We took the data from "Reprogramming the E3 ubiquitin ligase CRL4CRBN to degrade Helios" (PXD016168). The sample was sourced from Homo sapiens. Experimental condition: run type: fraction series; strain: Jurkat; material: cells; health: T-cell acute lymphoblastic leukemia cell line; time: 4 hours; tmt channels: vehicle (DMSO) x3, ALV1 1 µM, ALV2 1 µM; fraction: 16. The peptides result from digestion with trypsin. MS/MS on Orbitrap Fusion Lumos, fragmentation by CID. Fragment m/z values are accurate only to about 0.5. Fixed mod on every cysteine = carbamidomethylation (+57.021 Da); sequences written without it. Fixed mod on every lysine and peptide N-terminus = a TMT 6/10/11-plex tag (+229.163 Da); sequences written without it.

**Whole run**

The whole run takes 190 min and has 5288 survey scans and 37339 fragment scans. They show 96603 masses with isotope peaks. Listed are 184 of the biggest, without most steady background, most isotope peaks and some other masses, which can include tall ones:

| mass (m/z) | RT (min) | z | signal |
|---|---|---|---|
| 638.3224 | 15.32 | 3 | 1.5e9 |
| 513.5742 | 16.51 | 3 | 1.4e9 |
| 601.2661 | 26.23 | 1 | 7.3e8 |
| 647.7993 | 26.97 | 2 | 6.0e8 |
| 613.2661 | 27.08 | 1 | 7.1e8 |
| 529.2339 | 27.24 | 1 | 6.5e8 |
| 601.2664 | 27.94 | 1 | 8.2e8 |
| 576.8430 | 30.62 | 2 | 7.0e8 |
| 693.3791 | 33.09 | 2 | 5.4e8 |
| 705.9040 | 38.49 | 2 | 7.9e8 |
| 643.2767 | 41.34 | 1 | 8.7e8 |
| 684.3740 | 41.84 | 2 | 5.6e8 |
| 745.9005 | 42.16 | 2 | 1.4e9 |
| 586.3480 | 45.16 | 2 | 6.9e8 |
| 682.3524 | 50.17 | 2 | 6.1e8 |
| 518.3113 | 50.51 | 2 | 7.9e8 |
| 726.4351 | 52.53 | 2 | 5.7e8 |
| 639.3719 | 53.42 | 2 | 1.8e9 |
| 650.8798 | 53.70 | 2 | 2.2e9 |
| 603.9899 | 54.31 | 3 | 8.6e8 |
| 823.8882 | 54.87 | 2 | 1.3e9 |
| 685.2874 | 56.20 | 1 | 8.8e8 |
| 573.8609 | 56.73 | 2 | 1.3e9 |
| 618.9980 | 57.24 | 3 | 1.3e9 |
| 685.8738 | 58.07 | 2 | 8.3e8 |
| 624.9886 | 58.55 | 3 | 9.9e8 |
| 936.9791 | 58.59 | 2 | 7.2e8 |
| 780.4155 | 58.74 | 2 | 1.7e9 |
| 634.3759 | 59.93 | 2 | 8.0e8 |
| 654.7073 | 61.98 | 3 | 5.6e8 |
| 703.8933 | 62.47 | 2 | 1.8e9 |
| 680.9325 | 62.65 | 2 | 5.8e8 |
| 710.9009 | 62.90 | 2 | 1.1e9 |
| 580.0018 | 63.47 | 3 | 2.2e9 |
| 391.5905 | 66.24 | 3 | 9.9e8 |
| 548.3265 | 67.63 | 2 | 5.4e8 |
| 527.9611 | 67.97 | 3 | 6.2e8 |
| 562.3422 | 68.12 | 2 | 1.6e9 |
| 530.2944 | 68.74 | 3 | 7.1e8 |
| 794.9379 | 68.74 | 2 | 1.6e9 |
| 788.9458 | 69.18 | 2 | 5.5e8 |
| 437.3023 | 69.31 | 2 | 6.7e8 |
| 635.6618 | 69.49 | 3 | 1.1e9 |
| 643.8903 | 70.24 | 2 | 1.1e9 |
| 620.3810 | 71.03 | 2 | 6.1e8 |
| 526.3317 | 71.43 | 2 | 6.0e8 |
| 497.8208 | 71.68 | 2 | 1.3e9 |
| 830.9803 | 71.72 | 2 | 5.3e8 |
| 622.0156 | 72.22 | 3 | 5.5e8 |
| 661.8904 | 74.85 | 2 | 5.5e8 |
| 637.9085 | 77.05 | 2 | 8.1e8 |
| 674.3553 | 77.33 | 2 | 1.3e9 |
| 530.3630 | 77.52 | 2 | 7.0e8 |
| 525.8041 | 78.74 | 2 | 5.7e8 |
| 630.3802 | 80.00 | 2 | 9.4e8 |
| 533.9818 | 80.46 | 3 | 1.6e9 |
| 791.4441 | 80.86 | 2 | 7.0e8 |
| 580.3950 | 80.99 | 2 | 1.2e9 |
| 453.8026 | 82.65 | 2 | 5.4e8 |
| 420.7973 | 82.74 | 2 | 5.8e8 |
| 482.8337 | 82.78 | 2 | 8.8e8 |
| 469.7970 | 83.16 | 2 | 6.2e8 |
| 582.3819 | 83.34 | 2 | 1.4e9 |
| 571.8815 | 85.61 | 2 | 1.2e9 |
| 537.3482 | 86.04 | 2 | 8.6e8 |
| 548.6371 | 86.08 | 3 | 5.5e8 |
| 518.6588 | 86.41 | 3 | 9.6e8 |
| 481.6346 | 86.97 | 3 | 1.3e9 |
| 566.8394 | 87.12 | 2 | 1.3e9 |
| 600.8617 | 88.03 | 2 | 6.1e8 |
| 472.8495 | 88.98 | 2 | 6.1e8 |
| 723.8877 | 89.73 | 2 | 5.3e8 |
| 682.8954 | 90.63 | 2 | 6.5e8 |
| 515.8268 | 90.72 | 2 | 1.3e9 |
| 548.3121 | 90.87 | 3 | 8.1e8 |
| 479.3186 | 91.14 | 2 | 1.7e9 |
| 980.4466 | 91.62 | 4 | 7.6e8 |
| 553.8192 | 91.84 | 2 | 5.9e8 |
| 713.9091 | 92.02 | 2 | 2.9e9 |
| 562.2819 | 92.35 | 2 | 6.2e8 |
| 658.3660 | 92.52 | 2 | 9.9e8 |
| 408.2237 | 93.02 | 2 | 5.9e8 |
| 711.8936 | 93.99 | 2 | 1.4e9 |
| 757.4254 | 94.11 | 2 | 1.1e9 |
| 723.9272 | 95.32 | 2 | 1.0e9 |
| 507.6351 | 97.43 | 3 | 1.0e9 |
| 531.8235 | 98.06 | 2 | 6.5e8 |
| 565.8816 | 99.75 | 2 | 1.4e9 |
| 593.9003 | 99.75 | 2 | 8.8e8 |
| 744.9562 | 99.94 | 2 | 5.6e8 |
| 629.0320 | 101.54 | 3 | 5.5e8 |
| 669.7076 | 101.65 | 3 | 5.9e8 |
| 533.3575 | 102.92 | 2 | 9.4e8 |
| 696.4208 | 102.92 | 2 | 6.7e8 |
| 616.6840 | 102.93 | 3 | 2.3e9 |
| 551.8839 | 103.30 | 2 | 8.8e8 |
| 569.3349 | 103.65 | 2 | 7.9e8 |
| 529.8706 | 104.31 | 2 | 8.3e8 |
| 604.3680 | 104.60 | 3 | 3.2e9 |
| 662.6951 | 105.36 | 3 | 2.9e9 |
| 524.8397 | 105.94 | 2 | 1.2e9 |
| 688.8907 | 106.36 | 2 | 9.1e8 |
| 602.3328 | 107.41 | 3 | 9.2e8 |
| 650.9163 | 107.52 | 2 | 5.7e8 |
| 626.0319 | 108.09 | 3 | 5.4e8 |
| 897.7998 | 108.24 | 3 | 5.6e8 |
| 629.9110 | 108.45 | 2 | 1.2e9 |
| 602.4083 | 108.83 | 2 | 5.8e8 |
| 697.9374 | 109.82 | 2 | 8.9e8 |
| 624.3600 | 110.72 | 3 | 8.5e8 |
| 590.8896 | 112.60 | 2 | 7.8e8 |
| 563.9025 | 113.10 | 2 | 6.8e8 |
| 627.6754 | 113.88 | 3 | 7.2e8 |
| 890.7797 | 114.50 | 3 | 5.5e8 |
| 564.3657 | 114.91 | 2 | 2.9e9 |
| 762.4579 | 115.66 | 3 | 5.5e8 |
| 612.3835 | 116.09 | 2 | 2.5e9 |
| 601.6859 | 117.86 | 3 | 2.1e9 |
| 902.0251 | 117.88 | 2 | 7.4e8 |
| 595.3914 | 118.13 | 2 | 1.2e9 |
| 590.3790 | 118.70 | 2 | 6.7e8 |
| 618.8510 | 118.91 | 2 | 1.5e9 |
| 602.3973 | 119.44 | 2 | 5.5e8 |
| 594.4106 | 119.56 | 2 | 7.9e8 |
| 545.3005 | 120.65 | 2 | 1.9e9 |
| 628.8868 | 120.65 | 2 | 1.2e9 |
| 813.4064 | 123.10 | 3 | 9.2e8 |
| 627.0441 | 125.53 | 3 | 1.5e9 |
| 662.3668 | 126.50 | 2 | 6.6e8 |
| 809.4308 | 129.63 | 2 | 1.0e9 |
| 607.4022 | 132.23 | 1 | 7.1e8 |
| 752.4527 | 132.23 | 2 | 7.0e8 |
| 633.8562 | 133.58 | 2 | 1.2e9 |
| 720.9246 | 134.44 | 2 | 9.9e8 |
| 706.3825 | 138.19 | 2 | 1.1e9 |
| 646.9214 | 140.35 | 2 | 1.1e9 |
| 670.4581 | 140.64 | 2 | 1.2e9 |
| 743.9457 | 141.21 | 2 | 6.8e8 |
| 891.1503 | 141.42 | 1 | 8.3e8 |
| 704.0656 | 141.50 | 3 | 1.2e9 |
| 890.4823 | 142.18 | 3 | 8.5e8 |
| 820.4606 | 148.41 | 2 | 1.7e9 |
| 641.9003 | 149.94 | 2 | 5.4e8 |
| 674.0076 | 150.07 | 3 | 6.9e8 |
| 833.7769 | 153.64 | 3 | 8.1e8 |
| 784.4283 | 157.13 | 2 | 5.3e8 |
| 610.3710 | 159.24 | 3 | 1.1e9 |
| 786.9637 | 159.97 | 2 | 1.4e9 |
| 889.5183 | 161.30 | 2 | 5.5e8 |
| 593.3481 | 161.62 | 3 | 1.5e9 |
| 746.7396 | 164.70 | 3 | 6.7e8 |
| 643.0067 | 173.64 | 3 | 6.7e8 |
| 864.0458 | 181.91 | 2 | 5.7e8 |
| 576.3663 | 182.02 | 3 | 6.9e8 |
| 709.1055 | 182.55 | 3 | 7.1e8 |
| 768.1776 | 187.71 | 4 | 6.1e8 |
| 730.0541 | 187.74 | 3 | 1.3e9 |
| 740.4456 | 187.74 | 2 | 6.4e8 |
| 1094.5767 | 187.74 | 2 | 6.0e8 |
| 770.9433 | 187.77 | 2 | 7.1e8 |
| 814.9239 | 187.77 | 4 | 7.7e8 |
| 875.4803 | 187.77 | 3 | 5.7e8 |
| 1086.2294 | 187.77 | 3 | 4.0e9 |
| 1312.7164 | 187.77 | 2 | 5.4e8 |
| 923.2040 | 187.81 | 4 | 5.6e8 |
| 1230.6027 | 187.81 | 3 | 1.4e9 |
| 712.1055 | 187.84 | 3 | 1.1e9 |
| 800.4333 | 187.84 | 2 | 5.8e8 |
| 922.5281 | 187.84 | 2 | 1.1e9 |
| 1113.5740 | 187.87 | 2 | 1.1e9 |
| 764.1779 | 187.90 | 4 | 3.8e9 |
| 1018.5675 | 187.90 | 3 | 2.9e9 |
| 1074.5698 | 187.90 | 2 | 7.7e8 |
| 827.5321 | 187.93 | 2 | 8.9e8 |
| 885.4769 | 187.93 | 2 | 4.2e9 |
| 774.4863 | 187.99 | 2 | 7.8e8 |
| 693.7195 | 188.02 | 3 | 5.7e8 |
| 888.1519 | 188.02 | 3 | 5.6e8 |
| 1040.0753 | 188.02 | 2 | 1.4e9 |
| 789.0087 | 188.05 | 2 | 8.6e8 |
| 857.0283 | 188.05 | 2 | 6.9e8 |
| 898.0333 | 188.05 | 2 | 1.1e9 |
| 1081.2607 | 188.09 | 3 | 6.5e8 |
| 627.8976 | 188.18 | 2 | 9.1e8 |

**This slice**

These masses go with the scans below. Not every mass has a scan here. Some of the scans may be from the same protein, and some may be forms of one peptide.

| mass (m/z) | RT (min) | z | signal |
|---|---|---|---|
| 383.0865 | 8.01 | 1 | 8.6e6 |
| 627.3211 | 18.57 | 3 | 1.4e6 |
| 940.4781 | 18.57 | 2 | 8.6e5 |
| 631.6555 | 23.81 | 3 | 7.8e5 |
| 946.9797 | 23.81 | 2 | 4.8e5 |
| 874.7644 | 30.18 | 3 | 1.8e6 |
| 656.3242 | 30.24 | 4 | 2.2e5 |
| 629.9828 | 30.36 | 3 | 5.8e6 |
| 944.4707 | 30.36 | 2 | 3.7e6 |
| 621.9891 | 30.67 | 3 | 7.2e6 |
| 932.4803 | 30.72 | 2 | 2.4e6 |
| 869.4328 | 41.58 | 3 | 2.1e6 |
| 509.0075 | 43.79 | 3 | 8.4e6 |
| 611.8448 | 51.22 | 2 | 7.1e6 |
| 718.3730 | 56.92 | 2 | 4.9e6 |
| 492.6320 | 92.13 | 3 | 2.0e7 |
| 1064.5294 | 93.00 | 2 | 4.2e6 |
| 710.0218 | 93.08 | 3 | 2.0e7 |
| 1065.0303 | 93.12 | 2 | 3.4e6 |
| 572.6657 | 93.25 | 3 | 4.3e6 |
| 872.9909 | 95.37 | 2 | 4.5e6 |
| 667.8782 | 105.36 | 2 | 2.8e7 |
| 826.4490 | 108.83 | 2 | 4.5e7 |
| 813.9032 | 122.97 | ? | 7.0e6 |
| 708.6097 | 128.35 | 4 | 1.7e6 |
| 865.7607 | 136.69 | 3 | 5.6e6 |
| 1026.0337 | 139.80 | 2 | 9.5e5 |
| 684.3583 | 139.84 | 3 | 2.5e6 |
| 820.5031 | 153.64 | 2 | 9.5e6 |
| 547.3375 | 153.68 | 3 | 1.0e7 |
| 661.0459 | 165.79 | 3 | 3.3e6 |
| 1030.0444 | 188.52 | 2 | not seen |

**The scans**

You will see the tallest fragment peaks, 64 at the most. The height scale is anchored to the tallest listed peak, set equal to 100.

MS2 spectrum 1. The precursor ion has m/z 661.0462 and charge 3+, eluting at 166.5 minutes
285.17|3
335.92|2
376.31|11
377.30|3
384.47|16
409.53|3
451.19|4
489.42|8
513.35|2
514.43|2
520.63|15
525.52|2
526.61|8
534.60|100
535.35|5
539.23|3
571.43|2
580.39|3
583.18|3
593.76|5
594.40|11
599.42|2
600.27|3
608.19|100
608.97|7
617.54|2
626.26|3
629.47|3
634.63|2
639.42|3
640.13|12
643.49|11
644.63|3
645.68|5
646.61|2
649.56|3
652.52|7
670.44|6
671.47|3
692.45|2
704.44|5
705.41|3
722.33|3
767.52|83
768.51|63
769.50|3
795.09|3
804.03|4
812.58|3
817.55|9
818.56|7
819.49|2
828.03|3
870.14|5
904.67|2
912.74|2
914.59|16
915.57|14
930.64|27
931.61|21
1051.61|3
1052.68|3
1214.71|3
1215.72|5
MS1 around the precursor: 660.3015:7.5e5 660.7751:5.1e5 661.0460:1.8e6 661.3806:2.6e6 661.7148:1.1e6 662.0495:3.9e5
Explained peaks:
mz,ion
670.44,y6
767.52,y7 +P
384.47,y7²⁺
914.59,y8 +F
1051.61,y9 +H
526.61,y9²⁺
639.42,y11²⁺ +LL
704.44,b4
817.55,b5 +L
930.64,b6 +L
534.60,b7²⁺ +H
1214.71,b8 +F
608.19,b8²⁺
652.52,y6-H2O
671.47,y6+i
705.41,b4+i
Top candidate: QQAFLLHFPPTLPSR
Probability: 0.99
Protein: Chromosome transmission fidelity protein 18 homolog (CHTF18, Q8WVB6)

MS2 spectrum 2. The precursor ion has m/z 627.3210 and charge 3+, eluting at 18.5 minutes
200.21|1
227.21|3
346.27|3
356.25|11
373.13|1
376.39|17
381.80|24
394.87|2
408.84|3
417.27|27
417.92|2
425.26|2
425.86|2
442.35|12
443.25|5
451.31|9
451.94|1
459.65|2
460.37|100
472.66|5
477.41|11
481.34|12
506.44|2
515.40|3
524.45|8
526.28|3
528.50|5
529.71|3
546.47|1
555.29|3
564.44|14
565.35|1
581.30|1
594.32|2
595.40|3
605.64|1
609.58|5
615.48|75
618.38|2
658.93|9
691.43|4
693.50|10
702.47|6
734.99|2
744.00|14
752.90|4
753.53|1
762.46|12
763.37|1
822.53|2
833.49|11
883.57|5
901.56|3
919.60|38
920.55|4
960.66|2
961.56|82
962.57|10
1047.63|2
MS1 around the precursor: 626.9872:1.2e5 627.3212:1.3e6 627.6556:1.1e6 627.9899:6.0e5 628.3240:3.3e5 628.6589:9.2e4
Explained peaks:
mz,ion
376.39,y1 +K
477.41,y2 +T
564.44,y3 +S
693.50,y4 +E
822.53,y5 +E
919.60,y6 +P
460.37,y6²⁺
1047.63,y7 +Q
524.45,y7²⁺
595.40,y9²⁺ +AA
506.44,b2 +EM[Oxidation]
691.43,b4 +AN
762.46,b5 +A
381.80,b5²⁺
833.49,b6 +A
417.27,b6²⁺
961.56,b7 +Q
481.34,b7²⁺
594.32,b9²⁺ +PE
658.93,b10²⁺ +E
702.47,b11²⁺ +S
901.56,y6-H2O
451.31,y6-H2O²⁺
515.40,y7-H2O²⁺
744.00,b12-H2O²⁺
565.35,y3+i
763.37,b5+i
920.55,y6+i
962.57,b7+i
Top candidate: EM[Oxidation]ANAAQPEESTK
Probability: 0.99
Protein: Zinc finger CCCH domain-containing protein 8 (ZC3H8, Q8N5P1)

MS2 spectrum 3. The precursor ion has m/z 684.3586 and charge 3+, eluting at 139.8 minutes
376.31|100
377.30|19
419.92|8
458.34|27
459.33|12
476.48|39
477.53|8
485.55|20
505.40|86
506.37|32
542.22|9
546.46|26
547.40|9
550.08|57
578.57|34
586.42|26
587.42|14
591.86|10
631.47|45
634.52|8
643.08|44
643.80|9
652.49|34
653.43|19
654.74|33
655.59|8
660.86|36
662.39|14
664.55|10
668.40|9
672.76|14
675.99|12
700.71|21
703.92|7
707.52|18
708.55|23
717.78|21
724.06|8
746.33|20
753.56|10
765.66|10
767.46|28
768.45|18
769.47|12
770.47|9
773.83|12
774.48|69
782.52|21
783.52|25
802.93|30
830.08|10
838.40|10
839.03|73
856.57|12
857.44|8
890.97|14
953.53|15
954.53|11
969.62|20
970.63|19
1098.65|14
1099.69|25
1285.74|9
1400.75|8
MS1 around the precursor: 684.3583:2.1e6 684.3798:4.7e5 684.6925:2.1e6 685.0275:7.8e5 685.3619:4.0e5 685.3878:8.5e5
Explained peaks:
mz,ion
376.31,y1 +K
505.40,y2 +E
652.49,y3 +F
767.46,y4 +D
953.53,y6 +GE
458.34,b2 +DL
856.57,b6
969.62,b7 +L
485.55,b7²⁺
1098.65,b8 +E
550.08,b8²⁺
578.57,b9²⁺ +G
643.08,b10²⁺ +E
700.71,b11²⁺ +D
773.83,b12²⁺ +F
476.48,b7-H2O²⁺
377.30,y1+i
506.37,y2+i
653.43,y3+i
768.45,y4+i
857.44,b6+i
954.53,y6+i
Top candidate: DLPVDSLEGEDFEK
Probability: 0.99
Protein: Islet cell autoantigen 1-like protein (ICA1L, Q8NDH6)

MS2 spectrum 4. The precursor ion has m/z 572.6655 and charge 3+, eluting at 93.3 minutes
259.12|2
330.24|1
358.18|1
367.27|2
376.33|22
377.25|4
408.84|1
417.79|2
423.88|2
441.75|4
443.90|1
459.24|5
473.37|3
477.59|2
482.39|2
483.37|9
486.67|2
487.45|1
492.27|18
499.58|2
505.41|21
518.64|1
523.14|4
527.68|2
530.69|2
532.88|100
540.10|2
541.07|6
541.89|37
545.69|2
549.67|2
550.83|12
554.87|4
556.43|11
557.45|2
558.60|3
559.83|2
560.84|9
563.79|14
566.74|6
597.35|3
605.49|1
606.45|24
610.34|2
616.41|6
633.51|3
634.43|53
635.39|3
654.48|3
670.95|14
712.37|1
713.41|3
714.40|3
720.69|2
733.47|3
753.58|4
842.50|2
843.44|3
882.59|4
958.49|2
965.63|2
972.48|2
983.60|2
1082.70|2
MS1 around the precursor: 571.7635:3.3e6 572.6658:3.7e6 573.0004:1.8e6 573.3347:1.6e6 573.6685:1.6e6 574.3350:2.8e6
Explained peaks:
mz,ion
376.33,y1 +K
505.41,y2 +E
634.43,y3 +E
733.47,y4 +V
417.79,y5²⁺ +T
654.48,b4
753.58,b5 +V
882.59,b6 +E
441.75,b6²⁺
983.60,b7 +T
492.27,b7²⁺
1082.70,b8 +V
541.89,b8²⁺
606.45,b9²⁺ +E
616.41,y3-H2O
473.37,y6-H2O²⁺
965.63,b7-H2O
483.37,b7-H2O²⁺
532.88,b8-H2O²⁺
635.39,y3+i
Top candidate: EPVVVETVEEK
Probability: 0.99
Protein: Large ribosomal subunit protein mL50 (MRPL50, Q8N5N7)

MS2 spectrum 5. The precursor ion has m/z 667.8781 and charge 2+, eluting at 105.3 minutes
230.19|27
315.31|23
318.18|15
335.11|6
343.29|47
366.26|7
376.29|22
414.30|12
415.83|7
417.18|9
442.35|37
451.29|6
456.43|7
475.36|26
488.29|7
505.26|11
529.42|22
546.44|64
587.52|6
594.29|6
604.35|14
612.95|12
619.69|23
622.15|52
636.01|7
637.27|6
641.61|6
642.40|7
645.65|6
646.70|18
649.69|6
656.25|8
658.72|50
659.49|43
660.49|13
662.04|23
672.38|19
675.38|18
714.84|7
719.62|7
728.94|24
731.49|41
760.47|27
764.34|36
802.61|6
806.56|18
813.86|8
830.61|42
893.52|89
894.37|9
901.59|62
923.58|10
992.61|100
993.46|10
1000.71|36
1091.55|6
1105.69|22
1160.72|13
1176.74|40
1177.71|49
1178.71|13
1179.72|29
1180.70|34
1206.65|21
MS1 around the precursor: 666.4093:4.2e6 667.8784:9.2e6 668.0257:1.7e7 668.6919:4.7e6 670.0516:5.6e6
Explained peaks:
mz,ion
335.11,y2 +CR
505.26,y4 +AV
604.35,y5 +V
675.38,y6 +A
806.56,y7 +M
893.52,y8 +S
992.61,y9 +V
343.29,b1 +L
442.35,b2 +V
529.42,b3 +S
660.49,b4 +M
731.49,b5 +A
830.61,b6 +V
901.59,b7 +A
1000.71,b8 +V
1160.72,b9 +C
318.18,y2-NH3
417.18,y3-NH3
488.29,y4-NH3
642.40,b4-H2O
315.31,a1
414.30,a2
802.61,a6
658.72,precursor-H2O²⁺
894.37,y8+i
993.46,y9+i
Top candidate: LVSMAVAVCR
Probability: 0.99
Protein: Integrator complex subunit 15 (INTS15, Q96N11)

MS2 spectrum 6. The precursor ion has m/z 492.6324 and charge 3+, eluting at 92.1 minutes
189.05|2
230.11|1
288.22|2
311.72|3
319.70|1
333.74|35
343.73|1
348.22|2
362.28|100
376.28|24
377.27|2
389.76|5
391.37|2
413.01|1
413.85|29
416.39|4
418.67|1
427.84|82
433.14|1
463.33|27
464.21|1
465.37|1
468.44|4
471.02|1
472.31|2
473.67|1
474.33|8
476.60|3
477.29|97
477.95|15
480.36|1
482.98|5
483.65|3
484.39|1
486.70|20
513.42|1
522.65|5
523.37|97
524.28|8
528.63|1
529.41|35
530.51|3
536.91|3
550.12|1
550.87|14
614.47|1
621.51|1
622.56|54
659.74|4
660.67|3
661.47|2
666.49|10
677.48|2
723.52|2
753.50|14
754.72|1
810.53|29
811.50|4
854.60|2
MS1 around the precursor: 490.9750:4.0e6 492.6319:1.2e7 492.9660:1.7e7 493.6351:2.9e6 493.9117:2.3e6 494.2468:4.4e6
Explained peaks:
mz,ion
376.28,y1 +K
523.37,y2 +F
622.56,y3 +V
311.72,y3²⁺
753.50,y4 +M
810.53,y5 +G
474.33,y6²⁺ +H
416.39,b2 +SV
529.41,b3 +L
666.49,b4 +H
333.74,b4²⁺
723.52,b5 +G
362.28,b5²⁺
427.84,b6²⁺ +M
477.29,b7²⁺ +V
550.87,b8²⁺ +F
468.44,b7-H2O²⁺
486.70,precursor-H2O³⁺
524.28,y2+i
530.51,b3+i
811.50,y5+i
Top candidate: SVLHGMVFK
Probability: 0.99
Protein: T-complex protein 1 subunit theta (CCT8, P50990)

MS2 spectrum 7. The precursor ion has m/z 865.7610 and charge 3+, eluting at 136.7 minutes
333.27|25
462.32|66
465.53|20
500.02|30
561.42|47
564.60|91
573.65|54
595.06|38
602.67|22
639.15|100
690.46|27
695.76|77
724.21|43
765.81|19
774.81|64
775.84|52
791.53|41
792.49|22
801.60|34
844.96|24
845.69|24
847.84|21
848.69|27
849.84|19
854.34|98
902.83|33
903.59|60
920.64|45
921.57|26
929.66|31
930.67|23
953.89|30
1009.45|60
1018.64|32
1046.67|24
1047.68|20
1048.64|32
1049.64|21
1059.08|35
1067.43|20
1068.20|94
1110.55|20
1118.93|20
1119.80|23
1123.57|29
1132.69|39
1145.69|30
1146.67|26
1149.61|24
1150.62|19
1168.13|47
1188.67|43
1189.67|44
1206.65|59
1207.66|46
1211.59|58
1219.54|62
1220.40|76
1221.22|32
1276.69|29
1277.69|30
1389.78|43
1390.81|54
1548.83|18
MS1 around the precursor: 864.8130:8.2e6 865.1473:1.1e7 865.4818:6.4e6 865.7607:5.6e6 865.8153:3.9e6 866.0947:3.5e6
Explained peaks:
mz,ion
333.27,y3 +ASR
462.32,y4 +E
561.42,y5 +V
690.46,y6 +E
791.53,y7 +T
920.64,y8 +E
1048.64,y9 +Q
1149.61,y10 +T
1206.65,y11 +G
801.60,b5
929.66,b6 +Q
465.53,b6²⁺
1145.69,b8 +SE
1276.69,b9 +M
1389.78,b10 +L
695.76,b10²⁺
724.21,b11²⁺ +G
774.81,b12²⁺ +T
953.89,b15²⁺ +QET
1067.43,b17²⁺ +EV
792.49,y7+i
921.57,y8+i
930.67,b6+i
1049.64,y9+i
1146.67,b8+i
1150.62,y10+i
1207.66,y11+i
Top candidate: IEDTIQSEMLGTQETEVEASR
Probability: 0.99
Protein: EH domain-binding protein 1-like protein 1 (EHBP1L1, Q8N3D4)

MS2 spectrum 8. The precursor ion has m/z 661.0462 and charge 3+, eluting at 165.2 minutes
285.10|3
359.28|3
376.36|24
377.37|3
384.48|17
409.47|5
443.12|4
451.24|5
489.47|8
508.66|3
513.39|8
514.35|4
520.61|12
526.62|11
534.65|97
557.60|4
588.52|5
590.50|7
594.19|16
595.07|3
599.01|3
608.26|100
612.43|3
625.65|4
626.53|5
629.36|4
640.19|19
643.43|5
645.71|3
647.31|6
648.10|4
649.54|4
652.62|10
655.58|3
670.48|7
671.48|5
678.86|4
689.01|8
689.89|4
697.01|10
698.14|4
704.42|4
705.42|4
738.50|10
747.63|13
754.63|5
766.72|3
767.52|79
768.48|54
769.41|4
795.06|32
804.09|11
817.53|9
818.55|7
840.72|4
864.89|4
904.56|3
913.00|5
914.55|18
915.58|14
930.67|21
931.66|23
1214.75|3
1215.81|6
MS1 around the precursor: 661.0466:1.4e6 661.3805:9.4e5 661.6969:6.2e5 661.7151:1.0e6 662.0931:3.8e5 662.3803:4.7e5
The same precursor as scan 1. Shared peaks include scan 1's b7²⁺, b8, b8²⁺, y6, y7, y7²⁺, y8 and y9²⁺.
Explained peaks:
mz,ion
359.28,y3 +PSR
670.48,y6 +PTL
767.52,y7 +P
384.48,y7²⁺
914.55,y8 +F
526.62,y9²⁺ +H
704.42,b4
817.53,b5 +L
930.67,b6 +L
534.65,b7²⁺ +H
1214.75,b8 +F
608.26,b8²⁺
Top candidate: QQAFLLHFPPTLPSR
Probability: 0.99
Protein: Chromosome transmission fidelity protein 18 homolog (CHTF18, Q8WVB6)

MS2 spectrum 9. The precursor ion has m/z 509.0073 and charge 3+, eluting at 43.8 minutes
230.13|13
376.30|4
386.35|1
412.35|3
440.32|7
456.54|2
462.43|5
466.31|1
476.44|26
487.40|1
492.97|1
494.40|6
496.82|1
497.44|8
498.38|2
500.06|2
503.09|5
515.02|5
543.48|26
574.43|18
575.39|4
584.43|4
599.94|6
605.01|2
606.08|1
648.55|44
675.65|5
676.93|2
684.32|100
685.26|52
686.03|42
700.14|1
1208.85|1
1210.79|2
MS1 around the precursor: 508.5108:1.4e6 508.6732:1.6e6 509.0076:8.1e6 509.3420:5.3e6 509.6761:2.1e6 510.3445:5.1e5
Explained peaks:
mz,ion
376.30,y1 +K
574.43,y3 +PT
515.02,y5²⁺ +PK
543.48,y6²⁺ +G
599.94,y7²⁺ +I
440.32,b2 +PI
497.44,b3 +G
476.44,b5²⁺ +PK
230.13,y2-H2O²⁺
412.35,a2
503.09,precursor-H2O³⁺
498.38,b3+i
Top candidate: PIGPKPTK
Probability: 0.99
Protein: Monocarboxylate transporter 1 (SLC16A1, P53985)

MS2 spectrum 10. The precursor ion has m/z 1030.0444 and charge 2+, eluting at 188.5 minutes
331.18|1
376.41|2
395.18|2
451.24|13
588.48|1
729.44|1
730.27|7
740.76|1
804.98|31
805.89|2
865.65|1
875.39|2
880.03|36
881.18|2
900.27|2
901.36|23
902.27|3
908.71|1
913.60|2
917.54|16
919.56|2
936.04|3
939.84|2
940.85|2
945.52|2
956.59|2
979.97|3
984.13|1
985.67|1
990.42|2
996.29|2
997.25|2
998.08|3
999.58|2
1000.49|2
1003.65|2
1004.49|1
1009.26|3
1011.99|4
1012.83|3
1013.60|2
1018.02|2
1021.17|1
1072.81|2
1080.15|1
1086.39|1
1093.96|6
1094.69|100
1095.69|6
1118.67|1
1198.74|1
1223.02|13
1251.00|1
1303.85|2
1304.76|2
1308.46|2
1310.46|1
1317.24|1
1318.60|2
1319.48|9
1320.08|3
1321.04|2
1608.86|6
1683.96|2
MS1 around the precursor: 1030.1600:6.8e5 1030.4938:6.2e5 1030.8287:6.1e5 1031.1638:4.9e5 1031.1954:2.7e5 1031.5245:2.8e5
Explained peaks: -
Top candidate: unidentified

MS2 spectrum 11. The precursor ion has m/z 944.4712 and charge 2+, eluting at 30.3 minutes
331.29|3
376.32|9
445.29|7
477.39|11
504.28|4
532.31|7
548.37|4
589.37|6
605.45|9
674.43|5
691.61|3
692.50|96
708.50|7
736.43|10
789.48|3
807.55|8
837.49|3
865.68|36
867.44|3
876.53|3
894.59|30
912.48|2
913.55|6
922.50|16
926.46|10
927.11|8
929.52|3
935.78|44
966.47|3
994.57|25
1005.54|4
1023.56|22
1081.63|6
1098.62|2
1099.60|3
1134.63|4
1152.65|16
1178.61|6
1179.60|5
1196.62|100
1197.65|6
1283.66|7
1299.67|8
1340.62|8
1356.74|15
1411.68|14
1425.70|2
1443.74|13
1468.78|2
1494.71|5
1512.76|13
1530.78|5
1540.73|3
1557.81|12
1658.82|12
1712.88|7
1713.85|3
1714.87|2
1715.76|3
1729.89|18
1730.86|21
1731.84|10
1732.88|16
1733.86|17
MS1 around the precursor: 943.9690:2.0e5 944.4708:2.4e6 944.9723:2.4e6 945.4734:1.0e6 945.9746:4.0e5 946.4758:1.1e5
Explained peaks:
mz,ion
376.32,y1 +K
477.39,y2 +T
548.37,y3 +A
605.45,y4 +G
692.50,y5 +S
807.55,y6 +D
894.59,y7 +S
1023.56,y8 +E
1152.65,y9 +E
1299.67,y10 +F
1356.74,y11 +G
1443.74,y12 +S
1557.81,y13 +N
331.29,b1 +T
445.29,b2 +N
532.31,b3 +S
589.37,b4 +G
736.43,b5 +F
865.68,b6 +E
994.57,b7 +E
1081.63,b8 +S
1196.62,b9 +D
1283.66,b10 +S
1340.62,b11 +G
1411.68,b12 +A
1512.76,b13 +T
674.43,y5-H2O
789.48,y6-H2O
876.53,y7-H2O
1005.54,y8-H2O
1134.63,y9-H2O
1425.70,y12-H2O
1540.73,y13-NH3
1178.61,b9-H2O
1494.71,b13-H2O
504.28,a3
708.50,a5
837.49,a6
966.47,a7
935.78,precursor-H2O²⁺
1197.65,b9+i
Top candidate: TNSGFEESDSGATK
Probability: 0.99
Protein: Serine/threonine-protein phosphatase 6 regulatory ankyrin repeat subunit B (ANKRD44, Q8N8A2)

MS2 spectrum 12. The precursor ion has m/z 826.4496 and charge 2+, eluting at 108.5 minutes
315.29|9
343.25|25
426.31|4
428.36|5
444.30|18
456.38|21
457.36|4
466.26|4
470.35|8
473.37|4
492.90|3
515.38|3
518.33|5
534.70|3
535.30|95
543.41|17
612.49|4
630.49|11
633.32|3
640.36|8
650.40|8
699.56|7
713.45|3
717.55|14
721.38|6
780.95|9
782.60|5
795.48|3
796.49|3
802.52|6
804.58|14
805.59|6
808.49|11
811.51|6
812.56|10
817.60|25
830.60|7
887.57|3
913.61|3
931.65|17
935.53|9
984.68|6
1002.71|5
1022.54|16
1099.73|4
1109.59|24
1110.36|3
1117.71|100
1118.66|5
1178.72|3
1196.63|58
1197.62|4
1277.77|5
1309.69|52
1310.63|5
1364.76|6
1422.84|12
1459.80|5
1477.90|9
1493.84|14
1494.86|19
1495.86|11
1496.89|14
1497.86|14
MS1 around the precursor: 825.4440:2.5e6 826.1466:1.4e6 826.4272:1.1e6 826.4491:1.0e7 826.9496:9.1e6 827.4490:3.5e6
Explained peaks:
mz,ion
535.30,y4
650.40,y5 +D
721.38,y6 +A
935.53,y8 +LT
1022.54,y9 +S
1109.59,y10 +S
1196.63,y11 +S
1309.69,y12 +L
343.25,b1 +L
456.38,b2 +L
543.41,b3 +S
630.49,b4 +S
717.55,b5 +S
830.60,b6 +L
931.65,b7 +T
1002.71,b8 +A
1117.71,b9 +D
1277.77,b10 +C
1364.76,b11 +S
1477.90,b12 +L
518.33,y4-NH3
633.32,y5-NH3
1178.72,y11-H2O
612.49,b4-H2O
699.56,b5-H2O
812.56,b6-H2O
913.61,b7-H2O
984.68,b8-H2O
1099.73,b9-H2O
1459.80,b12-H2O
315.29,a1
428.36,a2
515.38,a3
802.52,a6
817.60,precursor-H2O²⁺
457.36,b2+i
1118.66,b9+i
1197.62,y11+i
1310.63,y12+i
Top candidate: LLSSSLTADCSLR
Probability: 0.99
Protein: N-alpha-acetyltransferase 30 (NAA30, Q147X3)

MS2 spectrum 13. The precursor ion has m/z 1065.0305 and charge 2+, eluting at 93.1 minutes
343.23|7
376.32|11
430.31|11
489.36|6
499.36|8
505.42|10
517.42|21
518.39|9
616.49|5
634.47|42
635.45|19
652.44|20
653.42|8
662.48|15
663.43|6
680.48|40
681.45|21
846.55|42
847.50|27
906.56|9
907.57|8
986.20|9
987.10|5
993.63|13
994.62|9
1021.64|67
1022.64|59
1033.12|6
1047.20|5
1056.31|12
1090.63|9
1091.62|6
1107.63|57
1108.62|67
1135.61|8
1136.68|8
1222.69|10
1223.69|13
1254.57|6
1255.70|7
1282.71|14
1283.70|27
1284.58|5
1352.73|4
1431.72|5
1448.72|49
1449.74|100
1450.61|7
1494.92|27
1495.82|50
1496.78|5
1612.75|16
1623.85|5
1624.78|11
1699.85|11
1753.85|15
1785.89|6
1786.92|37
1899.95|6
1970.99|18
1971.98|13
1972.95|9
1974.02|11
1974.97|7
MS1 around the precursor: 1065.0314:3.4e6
Explained peaks:
mz,ion
376.32,y1 +K
505.42,y2 +E
634.47,y3 +E
846.55,y5 +PD
993.63,y6 +F
1108.62,y7 +N[Deamidated]
1223.69,y8 +D
1449.74,y10 +PE
1612.75,y11 +Y
1699.85,y12 +S
1786.92,y13 +S
343.23,b1 +I
430.31,b2 +S
517.42,b3 +S
680.48,b4 +Y
906.56,b6 +PE
1021.64,b7 +D
1136.68,b8 +N[Deamidated]
1283.70,b9 +F
1495.82,b11 +PD
1624.78,b12 +E
1753.85,b13 +E
616.49,y3-H2O
1090.63,y7-H2O
1431.72,y10-H2O
499.36,b3-H2O
662.48,b4-H2O
489.36,a3
652.44,a4
1255.70,a9
1056.31,precursor-H2O²⁺
518.39,b3+i
635.45,y3+i
681.45,b4+i
847.50,y5+i
994.62,y6+i
1284.58,b9+i
1450.61,y10+i
1496.78,b11+i
Top candidate: ISSYPEDN[Deamidated]FPDEEK
Probability: 0.50
Close rivals: ISSYPEDNFPDEEK picked at isotope +1 (confidence 0.40)
The extra dalton could be deamidation or an isotope peak.
Protein: Mitogen-activated protein kinase kinase kinase kinase 5 (MAP4K5, Q9Y4K4)

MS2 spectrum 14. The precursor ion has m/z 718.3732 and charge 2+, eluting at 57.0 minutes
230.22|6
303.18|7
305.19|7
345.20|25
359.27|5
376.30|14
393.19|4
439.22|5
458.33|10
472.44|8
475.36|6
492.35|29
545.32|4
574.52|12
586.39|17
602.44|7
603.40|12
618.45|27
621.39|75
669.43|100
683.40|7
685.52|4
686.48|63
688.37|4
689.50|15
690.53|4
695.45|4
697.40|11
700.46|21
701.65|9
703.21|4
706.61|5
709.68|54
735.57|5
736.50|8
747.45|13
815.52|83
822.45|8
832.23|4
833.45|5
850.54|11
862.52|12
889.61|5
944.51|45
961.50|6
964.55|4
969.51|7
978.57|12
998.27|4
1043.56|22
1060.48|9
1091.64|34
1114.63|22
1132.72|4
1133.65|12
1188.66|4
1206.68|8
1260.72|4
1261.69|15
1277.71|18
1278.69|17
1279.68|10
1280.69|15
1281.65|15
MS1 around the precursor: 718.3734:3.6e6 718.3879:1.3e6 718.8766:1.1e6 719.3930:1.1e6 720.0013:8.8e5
Explained peaks:
mz,ion
393.19,y3 +AFR
492.35,y4 +V
621.39,y5 +E
736.50,y6 +D
850.54,y7 +N
978.57,y8 +Q
1091.64,y9 +L
345.20,b1 +D
458.33,b2 +L
586.39,b3 +Q
700.46,b4 +N
815.52,b5 +D
944.51,b6 +E
1043.56,b7 +V
1114.63,b8 +A
1261.69,b9 +F
305.19,y2-NH3
376.30,y3-NH3
475.36,y4-NH3
603.40,y5-H2O
833.45,y7-NH3
961.50,y8-NH3
683.40,b4-NH3
709.68,precursor-H2O²⁺
701.65,b4+i
Top candidate: DLQNDEVAFR
Probability: 0.99
Protein: Small ribosomal subunit protein eS1 (RPS3A, P61247)

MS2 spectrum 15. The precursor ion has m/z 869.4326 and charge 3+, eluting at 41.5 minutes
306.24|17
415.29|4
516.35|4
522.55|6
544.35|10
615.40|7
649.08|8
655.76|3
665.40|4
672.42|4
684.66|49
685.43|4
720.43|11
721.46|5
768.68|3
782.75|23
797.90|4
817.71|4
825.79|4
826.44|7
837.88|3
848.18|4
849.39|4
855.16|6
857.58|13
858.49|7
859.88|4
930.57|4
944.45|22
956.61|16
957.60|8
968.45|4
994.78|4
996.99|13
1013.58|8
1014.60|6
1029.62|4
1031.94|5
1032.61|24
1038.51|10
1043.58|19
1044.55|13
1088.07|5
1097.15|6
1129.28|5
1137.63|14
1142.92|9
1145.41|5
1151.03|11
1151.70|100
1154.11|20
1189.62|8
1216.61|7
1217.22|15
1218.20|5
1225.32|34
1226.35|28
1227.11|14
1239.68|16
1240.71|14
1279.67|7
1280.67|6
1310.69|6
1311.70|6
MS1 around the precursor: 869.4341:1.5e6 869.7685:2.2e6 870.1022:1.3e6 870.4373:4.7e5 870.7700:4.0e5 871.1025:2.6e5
Explained peaks:
mz,ion
306.24,y2 +MR
720.43,y6
1043.58,y9 +PPE
649.08,y11²⁺ +PR
684.66,y12²⁺ +A
415.29,b2 +AN
544.35,b3 +E
615.40,b4 +A
672.42,b5 +G
857.58,b7 +GQ
956.61,b8 +V
1013.58,b9 +G
1239.68,b11 +PE
1310.69,b12 +A
782.75,b14²⁺ +PR
944.45,b17²⁺ +PPE
994.78,b18²⁺ +T
1038.51,b19²⁺ +S
1151.03,b21²⁺ +PE
1216.61,b22²⁺ +M
1279.67,y11-NH3
930.57,y17-H2O²⁺
516.35,a3
721.46,y6+i
858.49,b7+i
957.60,b8+i
1014.60,b9+i
1044.55,y9+i
1240.71,b11+i
1280.67,y11-NH3+i
1311.70,b12+i
Top candidate: ANEAGGQVGPEAPRPPETSPEMR
Probability: 0.99
Protein: EH domain-binding protein 1-like protein 1 (EHBP1L1, Q8N3D4)

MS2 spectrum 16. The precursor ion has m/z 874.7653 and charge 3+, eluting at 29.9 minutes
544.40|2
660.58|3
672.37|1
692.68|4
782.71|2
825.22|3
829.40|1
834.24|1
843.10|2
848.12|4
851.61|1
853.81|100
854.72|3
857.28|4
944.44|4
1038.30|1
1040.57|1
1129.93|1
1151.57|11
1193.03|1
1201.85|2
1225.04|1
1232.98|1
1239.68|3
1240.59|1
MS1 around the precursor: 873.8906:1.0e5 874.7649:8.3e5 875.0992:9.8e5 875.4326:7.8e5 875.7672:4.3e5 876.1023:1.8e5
Relative to scan 15, this peptide measures about 16.00 Da heavier. Recurring here: scan 15's b7, b11 and b14²⁺. Moved by the same mass, divided by the ion's charge: scan 15's y12²⁺ to 692.68.
Explained peaks:
mz,ion
692.68,y12²⁺
857.28,b7
1239.68,b11
782.71,b14²⁺ +APR
1151.57,b21²⁺
1240.59,b11+i
Top candidate: ANEAGGQVGPEAPRPPETSPEM[Oxidation]R
Probability: 0.90
Protein: EH domain-binding protein 1-like protein 1 (EHBP1L1, Q8N3D4)

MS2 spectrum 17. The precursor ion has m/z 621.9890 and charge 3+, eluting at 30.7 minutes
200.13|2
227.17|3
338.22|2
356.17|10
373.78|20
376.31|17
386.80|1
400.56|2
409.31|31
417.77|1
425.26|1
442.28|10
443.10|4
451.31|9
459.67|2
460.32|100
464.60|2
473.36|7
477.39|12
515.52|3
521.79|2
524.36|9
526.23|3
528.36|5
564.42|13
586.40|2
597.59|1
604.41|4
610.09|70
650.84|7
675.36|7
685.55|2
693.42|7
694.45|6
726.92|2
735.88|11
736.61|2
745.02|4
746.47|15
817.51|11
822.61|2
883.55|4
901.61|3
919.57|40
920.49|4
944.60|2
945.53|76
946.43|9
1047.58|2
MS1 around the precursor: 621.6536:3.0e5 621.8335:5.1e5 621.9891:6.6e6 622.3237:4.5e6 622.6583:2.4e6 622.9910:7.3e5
Against scan 2, the neutral mass is about 16.00 Da lighter. Recurring here: scan 2's y1, y2, y3, y4, y6, y6²⁺, y7 and y7²⁺. Shifted by that mass, divided by the ion's charge: scan 2's b4 to 675.36, b5 to 746.47, b5²⁺ to 373.78, b6 to 817.51, b6²⁺ to 409.31.
Explained peaks:
mz,ion
376.31,y1 +K
477.39,y2 +T
564.42,y3 +S
693.42,y4 +E
919.57,y6 +PE
460.32,y6²⁺
1047.58,y7 +Q
524.36,y7²⁺
675.36,b4
746.47,b5 +A
373.78,b5²⁺
817.51,b6 +A
409.31,b6²⁺
945.53,b7 +Q
650.84,b10²⁺ +PEE
901.61,y6-H2O
451.31,y6-H2O²⁺
515.52,y7-H2O²⁺
735.88,b12-H2O²⁺
920.49,y6+i
946.43,b7+i
Top candidate: EMANAAQPEESTK
Probability: 0.99
Protein: Zinc finger CCCH domain-containing protein 8 (ZC3H8, Q8N5P1)

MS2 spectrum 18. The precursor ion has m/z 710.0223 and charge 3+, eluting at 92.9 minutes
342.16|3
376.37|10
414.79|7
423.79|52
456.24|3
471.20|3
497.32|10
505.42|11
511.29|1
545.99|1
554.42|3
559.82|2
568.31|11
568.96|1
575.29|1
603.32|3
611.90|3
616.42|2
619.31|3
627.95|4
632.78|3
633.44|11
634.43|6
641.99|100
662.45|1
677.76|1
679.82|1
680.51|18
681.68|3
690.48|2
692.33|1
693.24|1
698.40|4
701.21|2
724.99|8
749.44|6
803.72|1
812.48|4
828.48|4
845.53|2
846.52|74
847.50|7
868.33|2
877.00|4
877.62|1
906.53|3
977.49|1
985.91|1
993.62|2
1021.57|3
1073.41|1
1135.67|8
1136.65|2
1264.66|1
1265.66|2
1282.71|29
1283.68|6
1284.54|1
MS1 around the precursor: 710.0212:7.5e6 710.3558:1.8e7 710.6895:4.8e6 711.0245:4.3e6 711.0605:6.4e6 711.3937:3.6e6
Explained peaks:
mz,ion
376.37,y1 +K
505.42,y2 +E
749.44,y4 +DE
846.52,y5 +P
423.79,y5²⁺
993.62,y6 +F
497.32,y6²⁺
554.42,y7²⁺ +N
611.90,y8²⁺ +D
724.99,y10²⁺ +PE
680.51,b4
906.53,b6 +PE
1021.57,b7 +D
1135.67,b8 +N
568.31,b8²⁺
1282.71,b9 +F
641.99,b9²⁺
812.48,b12²⁺ +PDE
877.00,b13²⁺ +E
828.48,y5-H2O
681.68,b4+i
847.50,y5+i
1136.65,b8+i
1283.68,b9+i
Top candidate: ISSYPEDNFPDEEK
Probability: 0.99
Protein: Mitogen-activated protein kinase kinase kinase kinase 5 (MAP4K5, Q9Y4K4)

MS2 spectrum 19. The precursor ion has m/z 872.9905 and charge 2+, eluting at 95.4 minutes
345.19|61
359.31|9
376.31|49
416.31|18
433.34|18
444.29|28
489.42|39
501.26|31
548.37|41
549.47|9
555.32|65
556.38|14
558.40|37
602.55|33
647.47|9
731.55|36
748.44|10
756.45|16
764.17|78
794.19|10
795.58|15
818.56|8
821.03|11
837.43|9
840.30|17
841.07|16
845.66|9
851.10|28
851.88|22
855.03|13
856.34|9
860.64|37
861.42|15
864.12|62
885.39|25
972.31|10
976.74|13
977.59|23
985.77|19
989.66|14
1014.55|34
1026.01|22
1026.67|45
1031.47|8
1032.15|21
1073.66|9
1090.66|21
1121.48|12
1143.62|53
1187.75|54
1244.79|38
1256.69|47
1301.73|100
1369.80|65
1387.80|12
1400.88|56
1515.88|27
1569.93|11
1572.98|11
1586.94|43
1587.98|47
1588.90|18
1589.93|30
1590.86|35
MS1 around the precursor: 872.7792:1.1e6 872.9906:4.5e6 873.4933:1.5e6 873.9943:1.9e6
Explained peaks:
mz,ion
376.31,y1 +K
489.42,y2 +L
602.55,y3 +L
731.55,y4 +E
860.64,y5 +E
989.66,y6 +E
1090.66,y7 +T
1187.75,y8 +P
1244.79,y9 +G
1301.73,y10 +G
1400.88,y11 +V
345.19,b1 +D
444.29,b2 +V
501.26,b3 +G
558.40,b4 +G
756.45,b6 +PT
885.39,b7 +E
1014.55,b8 +E
1143.62,b9 +E
1256.69,b10 +L
1369.80,b11 +L
359.31,y1-NH3
1073.66,y7-NH3
416.31,a2
864.12,precursor-H2O²⁺
Top candidate: DVGGPTEEELLK
Probability: 0.99
Protein: BTB/POZ domain-containing protein KCTD3 (KCTD3, Q9Y597)

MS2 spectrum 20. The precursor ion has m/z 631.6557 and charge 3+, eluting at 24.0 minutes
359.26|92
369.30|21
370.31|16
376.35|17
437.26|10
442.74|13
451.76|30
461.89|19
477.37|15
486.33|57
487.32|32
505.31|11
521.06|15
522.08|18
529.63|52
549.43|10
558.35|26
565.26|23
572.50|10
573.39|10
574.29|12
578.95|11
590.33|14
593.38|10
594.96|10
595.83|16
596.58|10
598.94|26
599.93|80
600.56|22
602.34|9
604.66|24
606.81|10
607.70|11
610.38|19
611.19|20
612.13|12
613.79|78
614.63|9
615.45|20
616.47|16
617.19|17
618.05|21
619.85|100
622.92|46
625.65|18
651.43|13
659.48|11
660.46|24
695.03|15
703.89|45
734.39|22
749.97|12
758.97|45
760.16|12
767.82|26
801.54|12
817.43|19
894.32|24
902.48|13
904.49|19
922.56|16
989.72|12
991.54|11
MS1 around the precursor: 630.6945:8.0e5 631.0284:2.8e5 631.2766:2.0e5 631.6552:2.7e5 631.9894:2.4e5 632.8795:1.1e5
Explained peaks:
mz,ion
359.26,y3 +PSR
487.32,y4 +Q
574.29,y5 +S
817.43,y8 +GEG
904.49,y9 +S
991.54,y10 +S
801.54,b6
902.48,b7 +T
660.46,b12²⁺
703.89,b13²⁺ +S
486.33,b8-H2O²⁺
622.92,b11-H2O²⁺
758.97,b14-H2O²⁺
659.48,a5
Top candidate: ASLVSNTSSGEGSQPSR
Probability: 0.99
Protein: Ubiquilin-1 (UBQLN1, Q9UMX0)

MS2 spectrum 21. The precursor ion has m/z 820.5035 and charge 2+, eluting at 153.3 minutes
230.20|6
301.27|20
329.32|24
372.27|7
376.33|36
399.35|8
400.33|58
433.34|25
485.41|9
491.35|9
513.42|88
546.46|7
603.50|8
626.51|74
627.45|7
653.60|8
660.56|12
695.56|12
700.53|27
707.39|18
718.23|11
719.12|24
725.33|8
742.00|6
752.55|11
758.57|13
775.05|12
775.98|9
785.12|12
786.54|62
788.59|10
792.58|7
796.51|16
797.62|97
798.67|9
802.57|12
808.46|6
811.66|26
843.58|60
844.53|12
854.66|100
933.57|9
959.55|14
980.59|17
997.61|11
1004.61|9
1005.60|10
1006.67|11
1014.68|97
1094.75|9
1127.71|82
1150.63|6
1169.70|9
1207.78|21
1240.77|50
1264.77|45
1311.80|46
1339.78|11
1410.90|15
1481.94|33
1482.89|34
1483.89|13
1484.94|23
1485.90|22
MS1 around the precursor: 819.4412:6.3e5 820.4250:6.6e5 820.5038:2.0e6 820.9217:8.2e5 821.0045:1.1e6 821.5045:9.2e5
Explained peaks:
mz,ion
376.33,y1 +K
433.34,y2 +G
546.46,y3 +L
603.50,y4 +G
700.53,y5 +P
797.62,y6 +P
399.35,y6²⁺
854.66,y7 +G
1014.68,y8 +C
1127.71,y9 +L
1240.77,y10 +L
1311.80,y11 +A
329.32,b1 +V
400.33,b2 +A
513.42,b3 +L
626.51,b4 +L
786.54,b5 +C
843.58,b6 +G
1094.75,b9 +PPG
1207.78,b10 +L
1264.77,b11 +G
997.61,y8-NH3
301.27,a1
372.27,a2
485.41,a3
758.57,a5
811.66,precursor-H2O²⁺
627.45,b4+i
798.67,y6+i
844.53,b6+i
Top candidate: VALLCGPPGLGK
Probability: 0.99
Protein: Chromosome transmission fidelity protein 18 homolog (CHTF18, Q8WVB6)

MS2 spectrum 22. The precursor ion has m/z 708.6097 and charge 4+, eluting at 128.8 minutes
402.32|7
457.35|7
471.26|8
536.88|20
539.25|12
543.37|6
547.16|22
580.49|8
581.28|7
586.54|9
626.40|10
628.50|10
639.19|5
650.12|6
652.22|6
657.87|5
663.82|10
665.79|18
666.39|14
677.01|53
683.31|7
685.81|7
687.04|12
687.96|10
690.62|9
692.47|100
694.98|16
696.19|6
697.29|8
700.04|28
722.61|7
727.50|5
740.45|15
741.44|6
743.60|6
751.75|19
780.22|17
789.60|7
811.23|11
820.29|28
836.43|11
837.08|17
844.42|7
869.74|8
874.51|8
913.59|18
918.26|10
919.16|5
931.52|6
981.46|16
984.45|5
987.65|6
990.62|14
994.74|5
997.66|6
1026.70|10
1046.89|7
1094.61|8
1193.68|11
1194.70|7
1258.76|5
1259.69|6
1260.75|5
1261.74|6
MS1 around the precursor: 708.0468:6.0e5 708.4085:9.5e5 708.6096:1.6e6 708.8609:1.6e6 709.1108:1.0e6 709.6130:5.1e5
Explained peaks:
mz,ion
402.32,y3 +LNR
539.25,y4 +H
626.40,y5 +S
740.45,y6 +N
997.66,y9 +SGL
694.98,y12²⁺ +DIY
751.75,y13²⁺ +L
820.29,y14²⁺ +H
547.16,y14³⁺
869.74,y15²⁺ +V
994.74,y17²⁺ +SY
586.54,b3 +ENI
844.42,b5 +EE
931.52,b6 +S
1094.61,b7 +Y
1193.68,b8 +V
665.79,b9²⁺ +H
780.22,b11²⁺ +LD
918.26,b13²⁺ +IY
913.59,b6-H2O
628.50,y11-H2O²⁺ or y16-H2O³⁺
836.43,b12²⁺ or y7-NH3
741.44,y6+i
1194.70,b8+i
Top candidate: ENIEESYVHLDIYSGLNSHLNR
Probability: 0.99
Protein: Protein furry homolog-like (FRYL, O94915)

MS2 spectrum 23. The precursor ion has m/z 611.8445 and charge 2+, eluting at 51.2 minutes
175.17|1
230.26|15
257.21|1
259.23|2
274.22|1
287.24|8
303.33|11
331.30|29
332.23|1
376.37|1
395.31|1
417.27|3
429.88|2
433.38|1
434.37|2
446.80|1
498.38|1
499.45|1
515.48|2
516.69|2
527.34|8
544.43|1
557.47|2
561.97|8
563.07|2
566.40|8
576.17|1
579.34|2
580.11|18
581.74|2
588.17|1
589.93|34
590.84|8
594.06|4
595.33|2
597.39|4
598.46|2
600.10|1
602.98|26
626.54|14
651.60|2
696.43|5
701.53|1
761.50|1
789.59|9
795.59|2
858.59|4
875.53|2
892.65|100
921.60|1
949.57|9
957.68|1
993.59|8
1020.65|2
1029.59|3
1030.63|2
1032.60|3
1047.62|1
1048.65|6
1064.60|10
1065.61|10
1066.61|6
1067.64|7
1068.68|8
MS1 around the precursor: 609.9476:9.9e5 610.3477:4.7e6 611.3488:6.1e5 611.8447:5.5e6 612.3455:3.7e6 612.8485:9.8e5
Explained peaks:
mz,ion
597.39,y4
696.43,y5 +V
795.59,y6 +V
892.65,y7 +P
331.30,b1 +T
527.34,b3 +PV
626.54,b4 +V
789.59,b5 +Y
949.57,b6 +C
1048.65,b7 +V
417.27,y3-NH3
303.33,a1
602.98,precursor-H2O²⁺
598.46,y4+i
Top candidate: TPVVYCVR
Probability: 0.99
Protein: Integrator complex subunit 15 (INTS15, Q96N11)

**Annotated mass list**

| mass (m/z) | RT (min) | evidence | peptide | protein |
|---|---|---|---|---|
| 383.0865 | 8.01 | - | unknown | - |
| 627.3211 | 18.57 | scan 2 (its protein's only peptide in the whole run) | EM[Oxidation]ANAAQPEESTK | ZC3H8 (rests on one peptide) |
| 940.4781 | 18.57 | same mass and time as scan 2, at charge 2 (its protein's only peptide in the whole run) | EM[Oxidation]ANAAQPEESTK | ZC3H8 (rests on one peptide) |
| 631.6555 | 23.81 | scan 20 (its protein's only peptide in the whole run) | ASLVSNTSSGEGSQPSR | UBQLN1 (rests on one peptide) |
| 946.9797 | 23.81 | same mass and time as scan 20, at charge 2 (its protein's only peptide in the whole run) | ASLVSNTSSGEGSQPSR | UBQLN1 (rests on one peptide) |
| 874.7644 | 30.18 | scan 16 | ANEAGGQVGPEAPRPPETSPEM[Oxidation]R | EHBP1L1 |
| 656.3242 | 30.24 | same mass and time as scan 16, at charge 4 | ANEAGGQVGPEAPRPPETSPEM[Oxidation]R | EHBP1L1 |
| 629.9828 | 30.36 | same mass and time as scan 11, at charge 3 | TNSGFEESDSGATK | ANKRD44 |
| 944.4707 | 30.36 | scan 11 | TNSGFEESDSGATK | ANKRD44 |
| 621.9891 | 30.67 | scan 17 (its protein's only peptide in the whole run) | EMANAAQPEESTK | ZC3H8 (rests on one peptide) |
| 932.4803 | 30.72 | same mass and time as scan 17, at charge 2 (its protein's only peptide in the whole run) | EMANAAQPEESTK | ZC3H8 (rests on one peptide) |
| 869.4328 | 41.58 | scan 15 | ANEAGGQVGPEAPRPPETSPEMR | EHBP1L1 |
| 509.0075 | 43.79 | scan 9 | PIGPKPTK | SLC16A1 |
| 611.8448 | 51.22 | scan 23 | TPVVYCVR | INTS15 |
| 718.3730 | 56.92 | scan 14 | DLQNDEVAFR | RPS3A |
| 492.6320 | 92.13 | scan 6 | SVLHGMVFK | CCT8 |
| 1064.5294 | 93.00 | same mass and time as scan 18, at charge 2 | ISSYPEDNFPDEEK | MAP4K5 |
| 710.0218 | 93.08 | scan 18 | ISSYPEDNFPDEEK | MAP4K5 |
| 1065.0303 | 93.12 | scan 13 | ISSYPEDN[Deamidated]FPDEEK (uncertain) | MAP4K5 |
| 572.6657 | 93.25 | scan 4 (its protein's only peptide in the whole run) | EPVVVETVEEK | MRPL50 (rests on one peptide) |
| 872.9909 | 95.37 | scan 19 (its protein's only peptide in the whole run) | DVGGPTEEELLK | KCTD3 (rests on one peptide) |
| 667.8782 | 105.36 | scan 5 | LVSMAVAVCR | INTS15 |
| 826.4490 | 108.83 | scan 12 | LLSSSLTADCSLR | NAA30 |
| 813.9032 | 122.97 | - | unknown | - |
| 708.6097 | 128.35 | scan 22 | ENIEESYVHLDIYSGLNSHLNR | FRYL |
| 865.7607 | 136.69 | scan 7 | IEDTIQSEMLGTQETEVEASR | EHBP1L1 |
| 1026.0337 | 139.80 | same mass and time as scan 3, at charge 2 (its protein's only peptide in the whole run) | DLPVDSLEGEDFEK | ICA1L (rests on one peptide) |
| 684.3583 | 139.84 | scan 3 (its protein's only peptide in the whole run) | DLPVDSLEGEDFEK | ICA1L (rests on one peptide) |
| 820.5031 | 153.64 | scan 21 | VALLCGPPGLGK | CHTF18 |
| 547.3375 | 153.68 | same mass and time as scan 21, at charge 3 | VALLCGPPGLGK | CHTF18 |
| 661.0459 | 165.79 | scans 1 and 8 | QQAFLLHFPPTLPSR | CHTF18 |
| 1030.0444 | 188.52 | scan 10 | unknown | - |

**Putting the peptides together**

- Scans 1, 8 and 21: 2 peptides of Chromosome transmission fidelity protein 18 homolog (CHTF18, Q8WVB6). These scans cover residues 369-380 and 503-517 of its 975 residues.
- Scans 5 and 23: 2 peptides of Integrator complex subunit 15 (INTS15, Q96N11). These scans cover residues 117-126 and 140-147 of its 449 residues.
- Scans 7, 15 and 16: 2 peptides of EH domain-binding protein 1-like protein 1 (EHBP1L1, Q8N3D4). These scans cover residues 267-289 and 690-710 of its 1523 residues.